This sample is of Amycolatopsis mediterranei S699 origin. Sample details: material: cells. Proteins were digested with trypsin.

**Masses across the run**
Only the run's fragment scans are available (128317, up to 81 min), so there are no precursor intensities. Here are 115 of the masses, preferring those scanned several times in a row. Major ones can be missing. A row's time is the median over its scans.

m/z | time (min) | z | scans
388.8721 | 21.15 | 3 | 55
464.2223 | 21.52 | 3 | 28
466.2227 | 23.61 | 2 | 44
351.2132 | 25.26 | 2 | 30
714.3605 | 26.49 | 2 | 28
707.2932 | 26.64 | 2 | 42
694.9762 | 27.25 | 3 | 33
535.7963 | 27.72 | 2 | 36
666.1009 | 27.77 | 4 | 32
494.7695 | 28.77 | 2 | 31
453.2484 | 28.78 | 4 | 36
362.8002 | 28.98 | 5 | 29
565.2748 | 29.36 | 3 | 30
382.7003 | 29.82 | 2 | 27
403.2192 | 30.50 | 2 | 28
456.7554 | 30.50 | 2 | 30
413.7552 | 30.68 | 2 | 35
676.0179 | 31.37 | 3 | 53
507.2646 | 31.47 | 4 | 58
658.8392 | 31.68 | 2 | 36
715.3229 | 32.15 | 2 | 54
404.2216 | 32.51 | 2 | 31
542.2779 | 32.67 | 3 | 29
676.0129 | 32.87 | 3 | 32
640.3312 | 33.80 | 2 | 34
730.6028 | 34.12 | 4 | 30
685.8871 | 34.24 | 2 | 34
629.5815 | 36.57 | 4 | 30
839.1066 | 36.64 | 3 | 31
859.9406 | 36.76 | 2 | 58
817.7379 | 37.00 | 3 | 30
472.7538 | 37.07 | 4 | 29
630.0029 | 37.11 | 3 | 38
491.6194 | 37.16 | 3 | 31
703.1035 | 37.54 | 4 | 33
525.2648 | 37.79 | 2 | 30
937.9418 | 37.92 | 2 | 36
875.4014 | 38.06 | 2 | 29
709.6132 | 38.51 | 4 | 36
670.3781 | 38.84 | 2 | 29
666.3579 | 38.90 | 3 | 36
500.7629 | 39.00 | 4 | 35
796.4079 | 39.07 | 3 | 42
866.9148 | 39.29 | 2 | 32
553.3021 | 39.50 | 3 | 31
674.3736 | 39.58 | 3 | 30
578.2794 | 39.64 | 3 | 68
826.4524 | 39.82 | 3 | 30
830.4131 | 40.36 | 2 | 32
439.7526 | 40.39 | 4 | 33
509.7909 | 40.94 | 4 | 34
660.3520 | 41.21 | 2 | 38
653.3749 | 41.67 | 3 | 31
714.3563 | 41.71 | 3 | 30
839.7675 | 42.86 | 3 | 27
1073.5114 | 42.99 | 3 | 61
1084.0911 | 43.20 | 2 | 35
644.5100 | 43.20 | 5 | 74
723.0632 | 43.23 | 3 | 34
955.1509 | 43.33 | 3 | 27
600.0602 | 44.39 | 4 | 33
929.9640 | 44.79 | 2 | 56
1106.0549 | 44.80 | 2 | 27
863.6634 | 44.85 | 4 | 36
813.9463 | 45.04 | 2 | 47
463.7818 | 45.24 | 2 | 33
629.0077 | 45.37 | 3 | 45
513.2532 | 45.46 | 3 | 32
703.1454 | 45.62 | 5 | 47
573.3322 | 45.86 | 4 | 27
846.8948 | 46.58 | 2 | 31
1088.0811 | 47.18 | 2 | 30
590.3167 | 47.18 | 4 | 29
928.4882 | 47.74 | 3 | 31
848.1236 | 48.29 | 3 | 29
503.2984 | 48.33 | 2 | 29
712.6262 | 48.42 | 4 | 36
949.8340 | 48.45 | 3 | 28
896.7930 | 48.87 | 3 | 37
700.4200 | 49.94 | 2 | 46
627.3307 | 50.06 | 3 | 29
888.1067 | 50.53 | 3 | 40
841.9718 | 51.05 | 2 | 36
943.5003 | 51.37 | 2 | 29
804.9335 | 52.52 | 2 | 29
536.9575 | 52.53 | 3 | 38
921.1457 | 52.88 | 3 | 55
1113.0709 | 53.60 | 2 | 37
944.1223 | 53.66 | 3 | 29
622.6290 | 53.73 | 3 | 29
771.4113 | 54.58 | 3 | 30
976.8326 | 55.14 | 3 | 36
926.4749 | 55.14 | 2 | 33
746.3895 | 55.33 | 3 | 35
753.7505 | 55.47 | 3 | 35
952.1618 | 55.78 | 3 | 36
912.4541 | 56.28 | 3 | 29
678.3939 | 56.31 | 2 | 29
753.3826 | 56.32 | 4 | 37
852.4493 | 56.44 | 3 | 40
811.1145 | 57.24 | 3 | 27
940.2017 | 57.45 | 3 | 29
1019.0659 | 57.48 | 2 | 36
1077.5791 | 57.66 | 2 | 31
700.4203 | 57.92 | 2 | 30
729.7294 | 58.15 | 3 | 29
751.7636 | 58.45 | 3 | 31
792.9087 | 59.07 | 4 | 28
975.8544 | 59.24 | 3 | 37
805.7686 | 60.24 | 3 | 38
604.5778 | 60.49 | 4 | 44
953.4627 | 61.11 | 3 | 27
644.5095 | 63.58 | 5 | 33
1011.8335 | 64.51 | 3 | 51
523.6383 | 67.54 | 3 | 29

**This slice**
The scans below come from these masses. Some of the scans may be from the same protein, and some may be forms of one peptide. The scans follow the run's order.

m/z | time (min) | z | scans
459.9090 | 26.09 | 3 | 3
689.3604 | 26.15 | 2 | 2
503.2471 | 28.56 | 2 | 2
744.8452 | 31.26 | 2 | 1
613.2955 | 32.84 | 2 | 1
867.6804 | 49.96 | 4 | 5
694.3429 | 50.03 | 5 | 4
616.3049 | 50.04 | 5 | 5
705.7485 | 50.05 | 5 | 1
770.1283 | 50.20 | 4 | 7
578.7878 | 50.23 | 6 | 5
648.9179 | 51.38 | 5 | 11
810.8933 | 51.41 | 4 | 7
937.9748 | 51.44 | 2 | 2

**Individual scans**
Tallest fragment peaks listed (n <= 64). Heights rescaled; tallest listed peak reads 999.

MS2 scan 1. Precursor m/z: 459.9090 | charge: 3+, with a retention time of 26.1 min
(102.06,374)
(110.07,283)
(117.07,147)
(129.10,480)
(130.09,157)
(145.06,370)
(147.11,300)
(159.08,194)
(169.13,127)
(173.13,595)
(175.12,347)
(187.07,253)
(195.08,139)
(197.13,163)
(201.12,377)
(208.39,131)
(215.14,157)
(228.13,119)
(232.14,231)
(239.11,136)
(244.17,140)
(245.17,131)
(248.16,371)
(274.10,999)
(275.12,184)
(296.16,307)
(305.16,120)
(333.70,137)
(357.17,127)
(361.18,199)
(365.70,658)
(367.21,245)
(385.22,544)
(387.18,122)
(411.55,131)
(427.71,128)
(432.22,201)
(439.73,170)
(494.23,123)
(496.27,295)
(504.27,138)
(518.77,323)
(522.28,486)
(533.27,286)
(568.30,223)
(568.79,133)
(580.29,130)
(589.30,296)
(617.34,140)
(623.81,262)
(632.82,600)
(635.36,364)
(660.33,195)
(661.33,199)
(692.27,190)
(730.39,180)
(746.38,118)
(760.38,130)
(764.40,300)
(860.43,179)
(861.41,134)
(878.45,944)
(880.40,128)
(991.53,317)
Ion assignments: 147.11 is y1 +K, 248.16 is y2 +T, 385.22 is y3 +H, 522.28 is y4 +H, 635.36 is y5 +L, 764.40 is y6 +E, 878.45 is y7 +N, 439.73 is y7^2, 991.53 is y8 +I, 496.27 is y8^2, 589.30 is y10^2 +GE, 632.82 is y11^2 +S, 201.12 is b2 +IS, 387.18 is b4 +GE, 129.10 is y1-H2O, 130.09 is y1-NH3, 367.21 is y3-H2O, 504.27 is y4-H2O, 860.43 is y7-H2O, 623.81 is y11-H2O^2, 173.13 is a2, 117.07 is int SG-CO, 145.06 is int SG, 159.08 is int GE-CO, 187.07 is int GE, 228.13 is int IN, 239.11 is int HT, 274.10 is int SGE, 102.06 is Imm-E, 110.07 is Imm-H
Suggested sequence: ISGEINELHHTK
Confidence: 0.99

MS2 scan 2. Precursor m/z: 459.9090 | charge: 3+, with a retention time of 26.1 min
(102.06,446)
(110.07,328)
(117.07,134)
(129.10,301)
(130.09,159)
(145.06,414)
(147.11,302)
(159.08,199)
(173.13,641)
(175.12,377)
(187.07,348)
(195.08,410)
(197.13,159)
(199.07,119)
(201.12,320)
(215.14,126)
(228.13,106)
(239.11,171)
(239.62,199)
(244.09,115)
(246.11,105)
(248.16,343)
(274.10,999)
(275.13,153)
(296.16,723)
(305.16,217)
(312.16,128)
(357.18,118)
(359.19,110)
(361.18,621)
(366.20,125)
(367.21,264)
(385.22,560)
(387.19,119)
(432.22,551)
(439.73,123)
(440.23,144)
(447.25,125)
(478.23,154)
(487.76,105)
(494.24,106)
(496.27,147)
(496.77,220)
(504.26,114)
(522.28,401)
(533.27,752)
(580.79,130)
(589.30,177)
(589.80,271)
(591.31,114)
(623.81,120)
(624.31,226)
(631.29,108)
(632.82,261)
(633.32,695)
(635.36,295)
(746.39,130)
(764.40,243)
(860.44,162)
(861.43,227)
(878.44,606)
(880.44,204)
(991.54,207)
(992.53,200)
Same precursor as scan 1 and at about the same time. Shared peaks include that scan's y4, y5, y6, y7, y7^2, y8^2, y10^2 and y11^2.
Ion assignments: 147.11 is y1 +K, 248.16 is y2 +T, 385.22 is y3 +H, 522.28 is y4 +H, 635.36 is y5 +L, 764.40 is y6 +E, 878.44 is y7 +N, 439.73 is y7^2, 496.27 is y8^2 +I, 589.30 is y10^2 +GE, 632.82 is y11^2 +S, 201.12 is b2 +IS, 387.19 is b4 +GE, 129.10 is y1-H2O, 130.09 is y1-NH3, 367.21 is y3-H2O, 504.26 is y4-H2O, 746.39 is y6-H2O, 860.44 is y7-H2O, 580.79 is y10-NH3^2, 623.81 is y11-H2O^2, 624.31 is y11-NH3^2, 173.13 is a2, 359.19 is a4, 274.10 is int SGE, 357.18 is int EIN, 494.24 is int NELH, 102.06 is Imm-E, 110.07 is Imm-H
Suggested sequence: ISGEINELHHTK
Confidence: 0.99

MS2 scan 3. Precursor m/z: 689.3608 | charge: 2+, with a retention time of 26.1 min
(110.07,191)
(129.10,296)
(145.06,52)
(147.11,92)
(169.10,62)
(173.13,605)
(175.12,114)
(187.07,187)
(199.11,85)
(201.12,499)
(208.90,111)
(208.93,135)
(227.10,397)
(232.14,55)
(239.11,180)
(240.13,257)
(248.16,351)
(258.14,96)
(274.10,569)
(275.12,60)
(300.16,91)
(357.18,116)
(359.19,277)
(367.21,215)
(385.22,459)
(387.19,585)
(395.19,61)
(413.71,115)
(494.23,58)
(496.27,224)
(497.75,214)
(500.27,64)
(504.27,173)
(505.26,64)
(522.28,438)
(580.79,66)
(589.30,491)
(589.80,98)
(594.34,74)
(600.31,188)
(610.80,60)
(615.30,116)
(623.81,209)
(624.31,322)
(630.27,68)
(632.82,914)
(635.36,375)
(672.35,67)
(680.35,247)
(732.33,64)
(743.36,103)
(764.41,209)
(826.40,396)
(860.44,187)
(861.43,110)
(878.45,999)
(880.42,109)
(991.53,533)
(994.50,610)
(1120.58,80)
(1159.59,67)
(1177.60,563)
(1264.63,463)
Same neutral mass as scan 1, at another charge and at about the same time. Recurring here: scan 1's y4, y5, y6, y7, y8, y8^2, y10^2 and y11^2.
Ion assignments: 147.11 is y1 +K, 248.16 is y2 +T, 385.22 is y3 +H, 522.28 is y4 +H, 635.36 is y5 +L, 764.41 is y6 +E, 878.45 is y7 +N, 991.53 is y8 +I, 496.27 is y8^2, 1120.58 is y9 +E, 1177.60 is y10 +G, 589.30 is y10^2, 1264.63 is y11 +S, 632.82 is y11^2, 201.12 is b2 +IS, 258.14 is b3 +G, 387.19 is b4 +E, 500.27 is b5 +I, 743.36 is b7 +NE, 129.10 is y1-H2O, 367.21 is y3-H2O, 504.27 is y4-H2O, 860.44 is y7-H2O, 861.43 is y7-NH3, 1159.59 is y10-H2O, 580.79 is y10-NH3^2, 623.81 is y11-H2O^2, 624.31 is y11-NH3^2, 240.13 is b3-H2O, 173.13 is a2, 359.19 is a4, 680.35 is parent-H2O^2, 145.06 is int SG, 187.07 is int GE, 239.11 is int HT, 274.10 is int SGE, 275.12 is int HH, 300.16 is int GEI, 357.18 is int EIN, 494.23 is int NELH, 110.07 is Imm-H
Suggested sequence: ISGEINELHHTK
Confidence: 0.99

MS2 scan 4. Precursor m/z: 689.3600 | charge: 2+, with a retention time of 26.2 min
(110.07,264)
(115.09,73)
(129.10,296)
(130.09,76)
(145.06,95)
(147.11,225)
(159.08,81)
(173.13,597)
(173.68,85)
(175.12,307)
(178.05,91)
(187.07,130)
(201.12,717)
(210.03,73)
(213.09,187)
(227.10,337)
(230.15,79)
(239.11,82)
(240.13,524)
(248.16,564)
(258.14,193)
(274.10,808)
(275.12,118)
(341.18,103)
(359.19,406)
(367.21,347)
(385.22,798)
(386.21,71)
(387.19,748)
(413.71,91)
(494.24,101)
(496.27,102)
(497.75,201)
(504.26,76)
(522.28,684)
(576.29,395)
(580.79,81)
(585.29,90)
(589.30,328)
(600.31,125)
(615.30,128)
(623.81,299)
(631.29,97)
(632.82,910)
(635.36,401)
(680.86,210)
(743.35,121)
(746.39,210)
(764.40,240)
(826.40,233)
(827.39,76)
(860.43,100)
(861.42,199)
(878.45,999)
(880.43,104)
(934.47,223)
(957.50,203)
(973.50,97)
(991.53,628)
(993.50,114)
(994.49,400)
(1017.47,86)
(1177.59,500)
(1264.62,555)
Same neutral mass as scan 1, in a different charge state and at about the same time. The peaks in common include scan 1's y4, y5, y6, y7, y8, y8^2, y10^2 and y11^2.
Ion assignments: 147.11 is y1 +K, 248.16 is y2 +T, 385.22 is y3 +H, 522.28 is y4 +H, 635.36 is y5 +L, 764.40 is y6 +E, 878.45 is y7 +N, 991.53 is y8 +I, 496.27 is y8^2, 1177.59 is y10 +GE, 589.30 is y10^2, 1264.62 is y11 +S, 632.82 is y11^2, 201.12 is b2 +IS, 258.14 is b3 +G, 387.19 is b4 +E, 743.35 is b7 +INE, 993.50 is b9 +LH, 129.10 is y1-H2O, 130.09 is y1-NH3, 367.21 is y3-H2O, 504.26 is y4-H2O, 746.39 is y6-H2O, 860.43 is y7-H2O, 861.42 is y7-NH3, 580.79 is y10-NH3^2, 623.81 is y11-H2O^2, 240.13 is b3-H2O, 173.13 is a2, 230.15 is a3, 359.19 is a4, 145.06 is int SG, 159.08 is int GE-CO, 187.07 is int GE, 239.11 is int HT, 274.10 is int SGE, 275.12 is int HH, 494.24 is int NELH, 110.07 is Imm-H
Suggested sequence: ISGEINELHHTK
Confidence: 0.99

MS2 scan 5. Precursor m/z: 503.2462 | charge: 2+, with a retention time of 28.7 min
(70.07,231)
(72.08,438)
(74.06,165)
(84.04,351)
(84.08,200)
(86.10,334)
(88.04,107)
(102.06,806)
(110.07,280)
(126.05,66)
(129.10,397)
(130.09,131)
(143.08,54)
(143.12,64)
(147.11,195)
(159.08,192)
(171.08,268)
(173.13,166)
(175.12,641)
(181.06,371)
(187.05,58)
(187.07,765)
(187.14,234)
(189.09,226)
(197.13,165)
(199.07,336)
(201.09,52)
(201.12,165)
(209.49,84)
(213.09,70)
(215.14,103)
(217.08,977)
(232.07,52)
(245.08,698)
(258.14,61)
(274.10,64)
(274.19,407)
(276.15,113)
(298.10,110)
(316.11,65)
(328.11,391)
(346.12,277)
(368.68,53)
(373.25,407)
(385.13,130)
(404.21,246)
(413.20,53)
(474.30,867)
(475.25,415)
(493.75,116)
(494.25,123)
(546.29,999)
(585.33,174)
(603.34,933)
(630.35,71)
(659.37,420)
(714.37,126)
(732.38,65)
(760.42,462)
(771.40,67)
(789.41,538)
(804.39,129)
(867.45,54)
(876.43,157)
Ion assignments: 175.12 is y1 +R, 274.19 is y2 +V, 373.25 is y3 +V, 474.30 is y4 +T, 603.34 is y5 +E, 732.38 is y6 +E, 789.41 is y7 +G, 876.43 is y8 +S, 217.08 is b2 +ES, 274.10 is b3 +G, 585.33 is y5-H2O, 714.37 is y6-H2O, 771.40 is y7-H2O, 199.07 is b2-H2O, 385.13 is b4-H2O, 102.06 is a1, 189.09 is a2, 159.08 is int GE-CO, 173.13 is int TV-CO, 187.07 is int GE, 201.12 is int TV, 298.10 is int GEE-H2O, 316.11 is int GEE, 72.08 is Imm-V, 74.06 is Imm-T, 84.04 is Imm-E-H2O
Suggested sequence: ESGEETVVR
Confidence: 0.99
Probable second peptide in the scan: DETIAAGAEK [z=2] - 147.11 is y1, 245.08 is b2, 276.15 is y2, 346.12 is b3, 404.21 is y4, 546.29 is y6, 659.37 is y7, 760.42 is y8

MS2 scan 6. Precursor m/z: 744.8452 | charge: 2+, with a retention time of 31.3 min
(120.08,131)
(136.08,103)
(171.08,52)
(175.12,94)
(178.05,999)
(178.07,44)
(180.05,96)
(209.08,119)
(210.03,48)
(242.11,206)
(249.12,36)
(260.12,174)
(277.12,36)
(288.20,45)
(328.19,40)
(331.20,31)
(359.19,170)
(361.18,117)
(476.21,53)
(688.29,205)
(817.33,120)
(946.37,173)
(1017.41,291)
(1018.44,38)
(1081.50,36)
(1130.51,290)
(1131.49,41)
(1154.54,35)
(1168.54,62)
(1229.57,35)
Ion assignments: 175.12 is y1 +R, 361.18 is y3 +GE, 476.21 is y4 +D, 688.29 is y6 +PD, 817.33 is y7 +E, 946.37 is y8 +E, 1017.41 is y9 +A, 1229.57 is y11 +VL, 260.12 is b3 +STA, 359.19 is b4 +V, 171.08 is b2-H2O, 242.11 is b3-H2O
Suggested sequence: STAVLAEEPDDGER
Confidence: 0.99

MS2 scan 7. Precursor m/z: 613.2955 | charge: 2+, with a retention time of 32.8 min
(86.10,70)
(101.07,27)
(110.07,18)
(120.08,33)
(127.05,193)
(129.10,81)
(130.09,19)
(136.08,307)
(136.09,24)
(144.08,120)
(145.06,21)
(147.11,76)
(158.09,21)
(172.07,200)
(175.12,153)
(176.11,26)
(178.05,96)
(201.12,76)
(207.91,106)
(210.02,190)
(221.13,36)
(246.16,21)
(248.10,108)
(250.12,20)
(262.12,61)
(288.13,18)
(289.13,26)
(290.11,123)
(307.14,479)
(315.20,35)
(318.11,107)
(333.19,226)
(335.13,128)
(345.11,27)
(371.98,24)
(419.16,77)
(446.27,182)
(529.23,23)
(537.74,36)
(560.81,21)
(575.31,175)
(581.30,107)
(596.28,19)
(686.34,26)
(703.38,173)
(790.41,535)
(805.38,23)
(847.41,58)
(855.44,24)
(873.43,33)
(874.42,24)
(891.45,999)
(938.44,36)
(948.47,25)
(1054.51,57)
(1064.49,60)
Ion assignments: none
Suggested sequence: unidentified

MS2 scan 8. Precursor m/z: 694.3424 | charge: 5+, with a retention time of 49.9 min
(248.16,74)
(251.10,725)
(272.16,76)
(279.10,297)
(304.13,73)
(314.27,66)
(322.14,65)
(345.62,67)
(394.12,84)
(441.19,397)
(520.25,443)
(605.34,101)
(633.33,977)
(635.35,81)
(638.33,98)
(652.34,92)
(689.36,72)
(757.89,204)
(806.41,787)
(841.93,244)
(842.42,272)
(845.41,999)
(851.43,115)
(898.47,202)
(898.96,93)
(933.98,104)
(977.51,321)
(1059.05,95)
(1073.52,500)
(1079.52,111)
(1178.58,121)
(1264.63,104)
Relative to scan 3, this peptide measures about 2089.97 Da heavier. Shared peaks include that scan's y2, y5 and y11.
Ion assignments: 248.16 is y2 +TK, 635.35 is y5 +LHH, 1264.63 is y11, 689.36 is y12^2 +I, 757.89 is y13^2 +H, 806.41 is y14^2 +P, 841.93 is y15^2 +A, 898.47 is y16^2 +L, 933.98 is y17^2 +A, 977.51 is y18^2 +S, 1059.05 is y19^2 +Y, 520.25 is b4, 633.33 is b5 +L, 845.41 is b7 +PD, 1073.52 is b9 +LD, 605.34 is a5, 251.10 is int YS, 272.16 is int SAL, 279.10 is int DY, 304.13 is int YSA-H2O, 322.14 is int YSA, 394.12 is int DYD, 441.19 is int PDLD
Suggested sequence: ARYELPDLDYDYSALAPHISGEINELHHTK
Confidence: 0.99

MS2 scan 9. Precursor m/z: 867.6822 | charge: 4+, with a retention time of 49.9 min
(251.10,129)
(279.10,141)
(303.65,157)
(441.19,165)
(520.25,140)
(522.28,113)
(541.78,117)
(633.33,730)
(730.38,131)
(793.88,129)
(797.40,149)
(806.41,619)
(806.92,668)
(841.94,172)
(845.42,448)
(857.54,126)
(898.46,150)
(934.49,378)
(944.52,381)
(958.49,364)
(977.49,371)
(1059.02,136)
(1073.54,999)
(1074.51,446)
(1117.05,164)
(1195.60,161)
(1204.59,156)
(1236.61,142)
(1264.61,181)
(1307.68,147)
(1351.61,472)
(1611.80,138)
The same neutral mass as scan 8, at another charge and at about the same time. Shared peaks include that scan's b5, b7, b9, y11, y14^2, y15^2, y16^2 and y18^2.
Ion assignments: 522.28 is y4, 1264.61 is y11, 1611.80 is y14 +PHI, 806.41 is y14^2, 841.94 is y15^2 +A, 898.46 is y16^2 +L, 977.49 is y18^2 +SA, 1059.02 is y19^2 +Y, 520.25 is b4, 633.33 is b5 +L, 730.38 is b6 +P, 845.42 is b7 +D, 958.49 is b8 +L, 1073.54 is b9 +D, 1236.61 is b10 +Y, 1351.61 is b11 +D, 797.40 is y14-H2O^2, 251.10 is int YS, 279.10 is int DY, 441.19 is int PDLD, 806.92 is y14^2 M+1
Suggested sequence: ARYELPDLDYDYSALAPHISGEINELHHTK
Confidence: 0.90

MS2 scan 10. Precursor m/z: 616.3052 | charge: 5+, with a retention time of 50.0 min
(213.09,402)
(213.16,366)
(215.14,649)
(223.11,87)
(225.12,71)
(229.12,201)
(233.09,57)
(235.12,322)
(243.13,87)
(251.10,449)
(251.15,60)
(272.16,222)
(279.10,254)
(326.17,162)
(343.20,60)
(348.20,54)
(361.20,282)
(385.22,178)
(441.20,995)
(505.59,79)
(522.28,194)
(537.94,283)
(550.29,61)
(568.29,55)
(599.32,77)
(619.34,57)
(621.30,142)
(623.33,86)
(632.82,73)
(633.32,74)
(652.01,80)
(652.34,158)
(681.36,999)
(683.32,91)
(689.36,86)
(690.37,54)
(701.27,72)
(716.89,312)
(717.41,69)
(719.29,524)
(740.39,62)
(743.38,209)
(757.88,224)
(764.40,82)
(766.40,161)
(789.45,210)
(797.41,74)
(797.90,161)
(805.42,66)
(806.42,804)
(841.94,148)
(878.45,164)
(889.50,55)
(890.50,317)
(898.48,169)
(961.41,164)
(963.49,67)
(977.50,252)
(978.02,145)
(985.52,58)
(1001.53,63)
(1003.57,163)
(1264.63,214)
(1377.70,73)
Against scan 8, this peptide measures about 390.19 Da lighter. Recurring here: that scan's y11, y12^2, y13^2, y14^2, y15^2, y16^2 and y18^2.
Ion assignments: 385.22 is y3 +HTK, 522.28 is y4 +H, 764.40 is y6 +EL, 878.45 is y7 +N, 1264.63 is y11, 632.82 is y11^2, 1377.70 is y12 +I, 689.36 is y12^2, 757.88 is y13^2 +H, 505.59 is y13^3, 806.42 is y14^2 +P, 537.94 is y14^3, 841.94 is y15^2 +A, 898.48 is y16^2 +L, 599.32 is y16^3, 977.50 is y18^2 +SA, 652.01 is y18^3, 243.13 is b2 +EL, 568.29 is b5 +PDL, 683.32 is b6 +D, 961.41 is b8 +YD, 797.41 is y14-H2O^2, 797.90 is y14-NH3^2, 225.12 is b2-H2O, 550.29 is b5-H2O, 215.14 is a2, 272.16 is int SAL, 326.17 is int LPD, 343.20 is int SALA, 348.20 is int PHI, 441.20 is int PDLD, 621.30 is int PHISGE, 719.29 is int PDLDYD, 633.32 is y11^2 M+1, 652.34 is y18^3 M+1
Suggested sequence: ELPDLDYDYSALAPHISGEINELHHTK
Confidence: 0.99

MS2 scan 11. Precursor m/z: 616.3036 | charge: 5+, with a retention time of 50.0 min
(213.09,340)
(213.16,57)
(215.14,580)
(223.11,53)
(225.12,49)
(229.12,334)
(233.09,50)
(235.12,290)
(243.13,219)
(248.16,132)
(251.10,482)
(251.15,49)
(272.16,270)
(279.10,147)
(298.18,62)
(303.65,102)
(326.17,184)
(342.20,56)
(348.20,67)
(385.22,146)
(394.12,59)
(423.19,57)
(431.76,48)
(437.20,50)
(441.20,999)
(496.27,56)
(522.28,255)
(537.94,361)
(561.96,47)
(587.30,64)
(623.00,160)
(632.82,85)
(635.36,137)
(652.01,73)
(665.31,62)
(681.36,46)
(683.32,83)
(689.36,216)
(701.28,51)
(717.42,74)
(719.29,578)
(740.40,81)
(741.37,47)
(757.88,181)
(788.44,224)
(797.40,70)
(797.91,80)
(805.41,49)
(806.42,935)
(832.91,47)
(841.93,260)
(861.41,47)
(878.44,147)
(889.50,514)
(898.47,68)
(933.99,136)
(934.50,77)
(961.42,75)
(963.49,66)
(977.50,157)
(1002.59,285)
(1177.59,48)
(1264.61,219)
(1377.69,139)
Same precursor as scan 10 and at about the same time. Shared peaks include that scan's y12^2, y13^2, y14^2, y14^3, y15^2, y16^2, y18^2 and y18^3.
Ion assignments: 248.16 is y2 +TK, 385.22 is y3 +H, 522.28 is y4 +H, 635.36 is y5 +L, 878.44 is y7 +NE, 496.27 is y8^2 +I, 1177.59 is y10 +GE, 1264.61 is y11 +S, 632.82 is y11^2, 1377.69 is y12 +I, 689.36 is y12^2, 757.88 is y13^2 +H, 806.42 is y14^2 +P, 537.94 is y14^3, 841.93 is y15^2 +A, 898.47 is y16^2 +L, 933.99 is y17^2 +A, 623.00 is y17^3, 977.50 is y18^2 +S, 652.01 is y18^3, 243.13 is b2 +EL, 683.32 is b6, 961.42 is b8 +YD, 861.41 is y7-NH3, 797.40 is y14-H2O^2, 797.91 is y14-NH3^2, 832.91 is y15-H2O^2, 225.12 is b2-H2O, 437.20 is b4-H2O, 665.31 is b6-H2O, 215.14 is a2, 213.09 is int PD, 223.11 is int YS-CO, 229.12 is int DL, 233.09 is int YS-H2O, 235.12 is int PH, 251.10 is int YS, 251.15 is int HI, 272.16 is int SAL, 279.10 is int DY, 326.17 is int LPD, 348.20 is int PHI, 394.12 is int DYD, 441.20 is int PDLD, 719.29 is int PDLDYD
Suggested sequence: ELPDLDYDYSALAPHISGEINELHHTK
Confidence: 0.99

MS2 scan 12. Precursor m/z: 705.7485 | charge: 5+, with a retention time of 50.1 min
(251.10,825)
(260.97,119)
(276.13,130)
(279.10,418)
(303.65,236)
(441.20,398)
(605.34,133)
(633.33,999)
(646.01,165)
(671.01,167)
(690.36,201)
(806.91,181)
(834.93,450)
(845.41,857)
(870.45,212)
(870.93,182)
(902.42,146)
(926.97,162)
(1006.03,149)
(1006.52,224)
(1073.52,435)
Ion assignments: 834.93 is y14^2, 870.45 is y15^2 +A, 926.97 is y16^2 +L, 1006.03 is y18^2 +SA, 671.01 is y18^3, 633.33 is b5, 845.41 is b7 +PD, 1073.52 is b9 +LD, 605.34 is a5, 251.10 is int YS, 279.10 is int DY, 441.20 is int PDLD, 1006.52 is y18^2 M+1
Suggested sequence: ARYELPDLDYDYSALAPHISGEINELH[+57.0215]HTK
Confidence: 0.10
Alternatives: ARYELPDLDYDYSALAPHISGEINELHH[+57.0215]TK (confidence 0.10); ARYELPDLDYDYSALAPH[+57.0215]ISGEINELHHTK (confidence 0.10); ARYELPDLDYDYSALAPHISGEINE[+57.0215]LHHTK (confidence 0.05)
The site of the modification is ambiguous.

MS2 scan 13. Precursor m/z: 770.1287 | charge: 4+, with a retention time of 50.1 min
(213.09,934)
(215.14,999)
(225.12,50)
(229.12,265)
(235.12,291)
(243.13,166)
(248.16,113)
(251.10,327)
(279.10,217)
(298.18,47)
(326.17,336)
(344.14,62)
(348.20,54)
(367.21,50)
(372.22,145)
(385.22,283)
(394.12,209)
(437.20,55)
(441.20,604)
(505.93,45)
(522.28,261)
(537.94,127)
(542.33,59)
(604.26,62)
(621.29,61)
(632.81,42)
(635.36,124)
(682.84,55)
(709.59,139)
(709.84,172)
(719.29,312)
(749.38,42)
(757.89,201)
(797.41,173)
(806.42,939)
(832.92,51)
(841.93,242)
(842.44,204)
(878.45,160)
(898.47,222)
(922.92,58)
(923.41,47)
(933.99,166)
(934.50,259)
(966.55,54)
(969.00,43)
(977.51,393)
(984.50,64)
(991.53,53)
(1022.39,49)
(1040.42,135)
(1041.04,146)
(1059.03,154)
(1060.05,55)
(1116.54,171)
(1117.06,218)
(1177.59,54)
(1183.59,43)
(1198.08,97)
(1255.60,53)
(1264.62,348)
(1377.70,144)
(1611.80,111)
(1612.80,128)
The same neutral mass as scan 10, in a different charge state and at about the same time. Shared peaks include scan 10's y11^2, y12, y13^2, y14^2, y14^3, y15^2, y16^2 and y18^2.
Ion assignments: 248.16 is y2 +TK, 385.22 is y3 +H, 522.28 is y4 +H, 635.36 is y5 +L, 878.45 is y7 +NE, 991.53 is y8 +I, 1177.59 is y10 +GE, 1264.62 is y11 +S, 632.81 is y11^2, 1377.70 is y12 +I, 757.89 is y13^2 +H, 1611.80 is y14 +P, 806.42 is y14^2, 537.94 is y14^3, 841.93 is y15^2 +A, 898.47 is y16^2 +L, 933.99 is y17^2 +A, 977.51 is y18^2 +S, 1059.03 is y19^2 +Y, 1116.54 is y20^2 +D, 1198.08 is y21^2 +Y, 1255.60 is y22^2 +D, 709.59 is y25^4 +PDL, 243.13 is b2 +EL, 367.21 is y3-H2O, 749.38 is y13-NH3^2, 797.41 is y14-H2O^2, 832.92 is y15-H2O^2, 969.00 is y18-NH3^2, 225.12 is b2-H2O, 437.20 is b4-H2O, 215.14 is a2, 213.09 is int PD, 229.12 is int DL, 235.12 is int PH, 251.10 is int YS, 279.10 is int DY, 326.17 is int LPD, 344.14 is int DLD, 348.20 is int PHI, 394.12 is int DYD, 441.20 is int PDLD, 604.26 is int PDLDY, 621.29 is int PHISGE, 719.29 is int PDLDYD, 709.84 is y25^4 M+1, 934.50 is y17^2 M+1, 1612.80 is y14 M+1
Suggested sequence: ELPDLDYDYSALAPHISGEINELHHTK
Confidence: 0.99

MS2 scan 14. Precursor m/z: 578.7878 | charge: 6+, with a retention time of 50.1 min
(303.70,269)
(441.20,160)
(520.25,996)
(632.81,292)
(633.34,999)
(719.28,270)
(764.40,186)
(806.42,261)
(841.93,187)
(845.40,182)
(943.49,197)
Same neutral mass as scan 8, in a different charge state and at about the same time. Shared peaks include scan 8's b4, b5, b7, y14^2 and y15^2.
Ion assignments: 764.40 is y6, 632.81 is y11^2, 806.42 is y14^2 +PHI, 841.93 is y15^2 +A, 520.25 is b4, 633.34 is b5 +L, 845.40 is b7 +PD, 719.28 is int PDLDYD
Suggested sequence: ARYELPDLDYDYSALAPHISGEINELHHTK
Confidence: 0.60

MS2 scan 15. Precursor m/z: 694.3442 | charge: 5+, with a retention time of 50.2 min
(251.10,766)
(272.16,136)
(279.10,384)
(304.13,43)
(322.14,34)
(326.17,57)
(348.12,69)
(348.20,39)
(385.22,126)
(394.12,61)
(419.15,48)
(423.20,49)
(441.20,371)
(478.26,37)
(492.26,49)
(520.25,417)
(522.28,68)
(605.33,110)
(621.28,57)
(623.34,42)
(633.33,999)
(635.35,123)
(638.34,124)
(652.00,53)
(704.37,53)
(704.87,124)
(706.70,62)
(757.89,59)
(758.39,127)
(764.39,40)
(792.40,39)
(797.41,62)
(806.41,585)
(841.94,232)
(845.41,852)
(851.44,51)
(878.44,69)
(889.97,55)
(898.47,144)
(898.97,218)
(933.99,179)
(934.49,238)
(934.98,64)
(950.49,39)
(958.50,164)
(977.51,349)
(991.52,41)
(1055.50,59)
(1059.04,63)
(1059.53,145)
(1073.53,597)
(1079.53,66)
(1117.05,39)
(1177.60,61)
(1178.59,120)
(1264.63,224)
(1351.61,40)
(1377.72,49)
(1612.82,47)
The same precursor as scan 8 and at about the same time. The peaks in common include that scan's y11, y13^2, y14^2, y15^2, y16^2, y17^2, y18^2 and y19^2.
Ion assignments: 385.22 is y3 +HTK, 522.28 is y4 +H, 635.35 is y5 +L, 764.39 is y6 +E, 878.44 is y7 +N, 991.52 is y8 +I, 1177.60 is y10 +GE, 1264.63 is y11 +S, 1377.72 is y12 +I, 757.89 is y13^2 +H, 806.41 is y14^2 +P, 841.94 is y15^2 +A, 898.47 is y16^2 +L, 933.99 is y17^2 +A, 977.51 is y18^2 +S, 652.00 is y18^3, 1059.04 is y19^2 +Y, 520.25 is b4, 633.33 is b5 +L, 845.41 is b7 +PD, 958.50 is b8 +L, 1073.53 is b9 +D, 1351.61 is b11 +YD, 797.41 is y14-H2O^2, 889.97 is y16-NH3^2, 1055.50 is b9-H2O, 492.26 is a4, 605.33 is a5, 251.10 is int YS, 272.16 is int SAL, 279.10 is int DY, 304.13 is int YSA-H2O, 322.14 is int YSA, 326.17 is int LPD, 348.20 is int PHI, 394.12 is int DYD, 441.20 is int PDLD, 898.97 is y16^2 M+1, 934.49 is y17^2 M+1
Suggested sequence: ARYELPDLDYDYSALAPHISGEINELHHTK
Confidence: 0.99

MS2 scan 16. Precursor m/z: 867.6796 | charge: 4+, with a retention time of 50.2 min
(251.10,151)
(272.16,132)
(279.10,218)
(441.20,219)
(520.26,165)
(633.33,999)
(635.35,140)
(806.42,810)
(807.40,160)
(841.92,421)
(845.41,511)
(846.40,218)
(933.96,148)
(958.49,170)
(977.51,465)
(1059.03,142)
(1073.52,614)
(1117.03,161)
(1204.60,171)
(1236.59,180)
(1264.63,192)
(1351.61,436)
The same neutral mass as scan 15, in a different charge state and at about the same time. Shared peaks include scan 15's b9, b11, y5, y11, y14^2, y15^2, y18^2 and y19^2.
Ion assignments: 635.35 is y5, 1264.63 is y11, 806.42 is y14^2 +PHI, 841.92 is y15^2 +A, 977.51 is y18^2 +SAL, 1059.03 is y19^2 +Y, 520.26 is b4, 633.33 is b5 +L, 845.41 is b7 +PD, 958.49 is b8 +L, 1073.52 is b9 +D, 1236.59 is b10 +Y, 1351.61 is b11 +D, 251.10 is int YS, 279.10 is int DY, 441.20 is int PDLD
Suggested sequence: ARYELPDLDYDYSALAPHISGEINELHHTK
Confidence: 0.90

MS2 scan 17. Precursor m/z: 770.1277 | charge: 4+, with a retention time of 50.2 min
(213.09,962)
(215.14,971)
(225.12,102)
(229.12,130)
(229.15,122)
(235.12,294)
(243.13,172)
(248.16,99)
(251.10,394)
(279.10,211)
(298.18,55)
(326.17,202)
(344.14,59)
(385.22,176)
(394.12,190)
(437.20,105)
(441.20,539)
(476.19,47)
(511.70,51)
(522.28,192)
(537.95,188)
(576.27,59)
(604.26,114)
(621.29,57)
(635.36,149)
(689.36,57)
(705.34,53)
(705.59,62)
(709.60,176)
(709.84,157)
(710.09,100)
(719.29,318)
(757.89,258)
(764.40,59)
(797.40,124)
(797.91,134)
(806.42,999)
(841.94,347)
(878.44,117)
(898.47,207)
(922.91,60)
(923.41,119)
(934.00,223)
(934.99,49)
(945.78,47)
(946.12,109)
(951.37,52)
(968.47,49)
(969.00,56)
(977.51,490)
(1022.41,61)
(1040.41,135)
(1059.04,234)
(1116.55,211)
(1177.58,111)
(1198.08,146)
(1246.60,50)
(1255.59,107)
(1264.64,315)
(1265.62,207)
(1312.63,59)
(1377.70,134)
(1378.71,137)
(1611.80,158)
Same neutral mass as scan 11, in a different charge state and at about the same time. Recurring here: scan 11's y12^2, y13^2, y14^2, y14^3, y15^2, y16^2, y17^2 and y18^2.
Ion assignments: 248.16 is y2 +TK, 385.22 is y3 +H, 522.28 is y4 +H, 635.36 is y5 +L, 764.40 is y6 +E, 878.44 is y7 +N, 1177.58 is y10 +GEI, 1264.64 is y11 +S, 1377.70 is y12 +I, 689.36 is y12^2, 757.89 is y13^2 +H, 1611.80 is y14 +P, 806.42 is y14^2, 537.95 is y14^3, 841.94 is y15^2 +A, 898.47 is y16^2 +L, 934.00 is y17^2 +A, 977.51 is y18^2 +S, 1059.04 is y19^2 +Y, 1116.55 is y20^2 +D, 1198.08 is y21^2 +Y, 1255.59 is y22^2 +D, 945.78 is y25^3 +PDL, 243.13 is b2 +EL, 1246.60 is y11-H2O, 797.40 is y14-H2O^2, 797.91 is y14-NH3^2, 969.00 is y18-NH3^2, 225.12 is b2-H2O, 437.20 is b4-H2O, 215.14 is a2, 213.09 is int PD, 229.12 is int DL, 235.12 is int PH, 251.10 is int YS, 279.10 is int DY, 326.17 is int LPD, 344.14 is int DLD, 394.12 is int DYD, 441.20 is int PDLD, 604.26 is int PDLDY, 719.29 is int PDLDYD, 1378.71 is y12 M+1
Suggested sequence: ELPDLDYDYSALAPHISGEINELHHTK
Confidence: 0.99

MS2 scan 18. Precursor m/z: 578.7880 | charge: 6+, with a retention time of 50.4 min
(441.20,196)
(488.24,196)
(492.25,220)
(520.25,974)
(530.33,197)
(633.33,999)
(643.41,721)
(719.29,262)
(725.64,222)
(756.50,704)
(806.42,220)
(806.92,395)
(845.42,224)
Same neutral mass as scan 15, in a different charge state and at about the same time. Shared peaks include that scan's b4, b5, b7 and y14^2.
Ion assignments: 806.42 is y14^2, 520.25 is b4, 633.33 is b5 +L, 845.42 is b7 +PD, 441.20 is int PDLD, 719.29 is int PDLDYD, 806.92 is y14^2 M+1
Suggested sequence: ARYELPDLDYDYSALAPHISGEINELHHTK
Confidence: 0.60

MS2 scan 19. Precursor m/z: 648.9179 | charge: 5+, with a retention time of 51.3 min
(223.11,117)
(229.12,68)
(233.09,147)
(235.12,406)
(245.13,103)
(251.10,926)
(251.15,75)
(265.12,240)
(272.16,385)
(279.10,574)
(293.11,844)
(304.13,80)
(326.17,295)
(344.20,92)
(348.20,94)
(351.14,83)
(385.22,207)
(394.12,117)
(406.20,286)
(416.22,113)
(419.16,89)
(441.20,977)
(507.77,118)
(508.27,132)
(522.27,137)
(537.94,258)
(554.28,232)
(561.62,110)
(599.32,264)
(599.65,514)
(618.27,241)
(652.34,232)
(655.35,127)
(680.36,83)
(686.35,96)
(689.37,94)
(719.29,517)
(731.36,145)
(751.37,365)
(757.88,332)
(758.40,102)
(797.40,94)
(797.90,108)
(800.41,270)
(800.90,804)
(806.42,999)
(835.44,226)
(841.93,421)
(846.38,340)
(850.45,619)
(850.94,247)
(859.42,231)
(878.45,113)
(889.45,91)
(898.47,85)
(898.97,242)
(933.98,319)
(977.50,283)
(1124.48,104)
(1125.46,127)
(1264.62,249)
Against scan 10, the neutral mass is about 163.06 Da heavier. The peaks in common include that scan's y12^2, y13^2, y14^2, y14^3, y15^2, y16^2, y16^3 and y18^2. Moved by the same mass: that scan's b2 to 406.20 (b3 here), b5 to 731.36 (b6 here), b6 to 846.38 (b7 here), b8 to 1124.48 (b9 here).
Ion assignments: 385.22 is y3 +HTK, 522.27 is y4 +H, 878.45 is y7 +NEL, 1264.62 is y11, 689.37 is y12^2 +I, 757.88 is y13^2 +H, 806.42 is y14^2 +P, 537.94 is y14^3, 841.93 is y15^2 +A, 561.62 is y15^3, 898.47 is y16^2 +L, 599.32 is y16^3, 933.98 is y17^2 +A, 977.50 is y18^2 +S, 293.11 is b2 +YE, 406.20 is b3 +L, 618.27 is b5 +PD, 731.36 is b6 +L, 846.38 is b7 +D, 1124.48 is b9 +YD, 797.40 is y14-H2O^2, 797.90 is y14-NH3^2, 265.12 is a2, 272.16 is int SAL, 326.17 is int LPD, 348.20 is int PHI, 394.12 is int DYD, 441.20 is int PDLD, 719.29 is int PDLDYD, 599.65 is y16^3 M+1
Suggested sequence: YELPDLDYDYSALAPHISGEINELHHTK
Confidence: 0.99

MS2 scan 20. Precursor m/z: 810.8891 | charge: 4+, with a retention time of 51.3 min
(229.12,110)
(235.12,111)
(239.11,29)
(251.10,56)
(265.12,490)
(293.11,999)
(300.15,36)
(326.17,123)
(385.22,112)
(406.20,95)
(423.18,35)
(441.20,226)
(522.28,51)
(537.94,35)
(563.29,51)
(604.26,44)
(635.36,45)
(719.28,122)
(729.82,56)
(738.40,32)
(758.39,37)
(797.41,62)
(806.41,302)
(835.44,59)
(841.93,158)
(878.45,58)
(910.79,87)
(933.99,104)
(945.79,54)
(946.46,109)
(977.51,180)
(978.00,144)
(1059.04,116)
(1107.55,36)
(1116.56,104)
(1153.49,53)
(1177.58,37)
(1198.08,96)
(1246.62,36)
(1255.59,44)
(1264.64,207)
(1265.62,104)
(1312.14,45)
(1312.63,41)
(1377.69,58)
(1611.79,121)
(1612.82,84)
The same neutral mass as scan 19, at another charge and at about the same time. Recurring here: that scan's y4, y7, y11, y14^2, y14^3, y15^2, y17^2 and y18^2.
Ion assignments: 385.22 is y3 +HTK, 522.28 is y4 +H, 635.36 is y5 +L, 878.45 is y7 +NE, 1177.58 is y10 +GEI, 1264.64 is y11 +S, 1377.69 is y12 +I, 1611.79 is y14 +PH, 806.41 is y14^2, 537.94 is y14^3, 841.93 is y15^2 +A, 933.99 is y17^2 +AL, 977.51 is y18^2 +S, 1059.04 is y19^2 +Y, 1116.56 is y20^2 +D, 1198.08 is y21^2 +Y, 1255.59 is y22^2 +D, 1312.14 is y23^2 +L, 945.79 is y25^3 +PD, 293.11 is b2 +YE, 406.20 is b3 +L, 1246.62 is y11-H2O, 797.41 is y14-H2O^2, 1107.55 is y20-H2O^2, 265.12 is a2, 229.12 is int DL, 235.12 is int PH, 239.11 is int HT, 251.10 is int YS, 300.15 is int GEI, 326.17 is int LPD, 441.20 is int PDLD, 604.26 is int PDLDY, 719.28 is int PDLDYD
Suggested sequence: YELPDLDYDYSALAPHISGEINELHHTK
Confidence: 0.90

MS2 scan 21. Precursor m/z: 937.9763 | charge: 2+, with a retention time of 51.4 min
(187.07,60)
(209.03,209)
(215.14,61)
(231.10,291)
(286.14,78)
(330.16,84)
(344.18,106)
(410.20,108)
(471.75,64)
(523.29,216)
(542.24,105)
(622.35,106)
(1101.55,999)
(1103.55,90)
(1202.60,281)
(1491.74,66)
Ion assignments: 1101.55 is y11, 1202.60 is y12 +T, 231.10 is b2 +TE, 344.18 is b3 +L, 542.24 is b5-H2O, 215.14 is int LT
Suggested sequence: TELTDLTPDDGGVTATLR
Confidence: 0.60

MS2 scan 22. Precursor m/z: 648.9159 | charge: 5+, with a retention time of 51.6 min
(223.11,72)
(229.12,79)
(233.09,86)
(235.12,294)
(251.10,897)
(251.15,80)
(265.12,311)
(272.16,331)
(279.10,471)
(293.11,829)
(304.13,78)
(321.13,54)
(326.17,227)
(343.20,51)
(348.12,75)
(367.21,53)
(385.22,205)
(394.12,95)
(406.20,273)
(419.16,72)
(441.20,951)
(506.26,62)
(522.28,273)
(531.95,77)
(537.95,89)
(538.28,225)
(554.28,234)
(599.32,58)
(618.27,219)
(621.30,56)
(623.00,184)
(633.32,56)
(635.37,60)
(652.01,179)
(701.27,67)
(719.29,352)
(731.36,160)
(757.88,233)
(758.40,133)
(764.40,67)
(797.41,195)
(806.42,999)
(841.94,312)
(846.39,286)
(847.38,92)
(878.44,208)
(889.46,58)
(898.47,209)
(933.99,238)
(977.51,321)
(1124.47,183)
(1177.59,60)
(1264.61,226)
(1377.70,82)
Same precursor as scan 19 and at about the same time. The peaks in common include that scan's y13^2, y14^2, y14^3, y15^2, y16^2, y16^3, y17^2 and y18^2.
Ion assignments: 385.22 is y3 +HTK, 522.28 is y4 +H, 635.37 is y5 +L, 764.40 is y6 +E, 878.44 is y7 +N, 1177.59 is y10 +GEI, 1264.61 is y11 +S, 1377.70 is y12 +I, 757.88 is y13^2 +H, 806.42 is y14^2 +P, 537.95 is y14^3, 841.94 is y15^2 +A, 898.47 is y16^2 +L, 599.32 is y16^3, 933.99 is y17^2 +A, 623.00 is y17^3, 977.51 is y18^2 +S, 652.01 is y18^3, 293.11 is b2 +YE, 406.20 is b3 +L, 618.27 is b5 +PD, 731.36 is b6 +L, 846.39 is b7 +D, 1124.47 is b9 +YD, 367.21 is y3-H2O, 797.41 is y14-H2O^2, 889.46 is y16-H2O^2, 265.12 is a2, 223.11 is int YS-CO, 229.12 is int DL, 233.09 is int YS-H2O, 235.12 is int PH, 251.10 is int YS, 251.15 is int HI, 272.16 is int SAL, 279.10 is int DY, 326.17 is int LPD, 343.20 is int SALA, 394.12 is int DYD, 441.20 is int PDLD, 621.30 is int PHISGE, 719.29 is int PDLDYD
Suggested sequence: YELPDLDYDYSALAPHISGEINELHHTK
Confidence: 0.99

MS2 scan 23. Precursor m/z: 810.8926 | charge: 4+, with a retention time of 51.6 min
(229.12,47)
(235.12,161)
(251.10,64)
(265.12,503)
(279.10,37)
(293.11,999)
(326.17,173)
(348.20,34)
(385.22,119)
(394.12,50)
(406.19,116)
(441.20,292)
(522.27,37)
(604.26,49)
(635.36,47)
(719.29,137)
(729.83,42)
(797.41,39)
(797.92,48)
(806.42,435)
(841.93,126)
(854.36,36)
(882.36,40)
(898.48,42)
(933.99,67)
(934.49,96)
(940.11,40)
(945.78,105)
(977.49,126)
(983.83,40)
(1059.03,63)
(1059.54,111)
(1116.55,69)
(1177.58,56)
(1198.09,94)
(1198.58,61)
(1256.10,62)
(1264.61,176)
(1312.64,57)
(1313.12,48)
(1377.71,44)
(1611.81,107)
Same neutral mass as scan 22, in a different charge state and at about the same time. The peaks in common include that scan's y10, y11, y12, y14^2, y15^2, y16^2, y17^2 and y18^2.
Ion assignments: 385.22 is y3 +HTK, 522.27 is y4 +H, 635.36 is y5 +L, 1177.58 is y10, 1264.61 is y11 +S, 1377.71 is y12 +I, 1611.81 is y14 +PH, 806.42 is y14^2, 841.93 is y15^2 +A, 898.48 is y16^2 +L, 933.99 is y17^2 +A, 977.49 is y18^2 +S, 1059.03 is y19^2 +Y, 1116.55 is y20^2 +D, 1198.09 is y21^2 +Y, 945.78 is y25^3, 293.11 is b2 +YE, 406.19 is b3 +L, 797.41 is y14-H2O^2, 797.92 is y14-NH3^2, 265.12 is a2, 229.12 is int DL, 235.12 is int PH, 251.10 is int YS, 279.10 is int DY, 326.17 is int LPD, 348.20 is int PHI, 394.12 is int DYD, 441.20 is int PDLD, 604.26 is int PDLDY, 719.29 is int PDLDYD, 934.49 is y17^2 M+1
Suggested sequence: YELPDLDYDYSALAPHISGEINELHHTK
Confidence: 0.99

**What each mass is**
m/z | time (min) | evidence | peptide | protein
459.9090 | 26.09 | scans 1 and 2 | ISGEINELHHTK | Superoxide dismutase (A0A9R0P6M6)
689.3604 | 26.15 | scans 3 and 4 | ISGEINELHHTK | Superoxide dismutase (A0A9R0P6M6)
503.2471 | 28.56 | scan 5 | ESGEETVVR | FAD-dependent oxidoreductase (A0A9R0UD56)
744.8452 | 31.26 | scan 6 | STAVLAEEPDDGER | FAD-dependent oxidoreductase (A0A9R0UD56)
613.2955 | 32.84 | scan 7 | unassigned | -
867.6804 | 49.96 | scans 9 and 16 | ARYELPDLDYDYSALAPHISGEINELHHTK | Superoxide dismutase (A0A9R0P6M6)
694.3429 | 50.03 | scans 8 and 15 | ARYELPDLDYDYSALAPHISGEINELHHTK | Superoxide dismutase (A0A9R0P6M6)
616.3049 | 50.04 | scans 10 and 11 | ELPDLDYDYSALAPHISGEINELHHTK | Superoxide dismutase (A0A9R0P6M6)
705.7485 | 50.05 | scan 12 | ARYELPDLDYDYSALAPHISGEINELH[+57.0215]HTK (only a guess) | Superoxide dismutase (A0A9R0P6M6), if the peptide is right
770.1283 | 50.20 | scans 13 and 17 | ELPDLDYDYSALAPHISGEINELHHTK | Superoxide dismutase (A0A9R0P6M6)
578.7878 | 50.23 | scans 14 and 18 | ARYELPDLDYDYSALAPHISGEINELHHTK (uncertain) | Superoxide dismutase (A0A9R0P6M6), if the peptide is right
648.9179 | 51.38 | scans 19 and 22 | YELPDLDYDYSALAPHISGEINELHHTK | Superoxide dismutase (A0A9R0P6M6)
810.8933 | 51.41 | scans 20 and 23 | YELPDLDYDYSALAPHISGEINELHHTK | Superoxide dismutase (A0A9R0P6M6)
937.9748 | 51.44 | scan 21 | TELTDLTPDDGGVTATLR (uncertain) | FAD-dependent oxidoreductase (A0A9R0UD56), if the peptide is right

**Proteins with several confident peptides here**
- Scans 1, 2, 3, 4, 8, 9, 10, 11, 13, 15, 16, 17, 19, 20, 22 and 23: 4 peptides of Superoxide dismutase (RAM_43515, A0A9R0P6M6). These scans cover residues 2-31 of its 207 residues. Scans 12, 14 and 18 may belong here too.
- Scans 5 and 6: 2 peptides of FAD-dependent oxidoreductase (RAM_40760, A0A9R0UD56). These scans cover residues 156-164 and 393-406 of its 516 residues. Scan 21 may belong here too.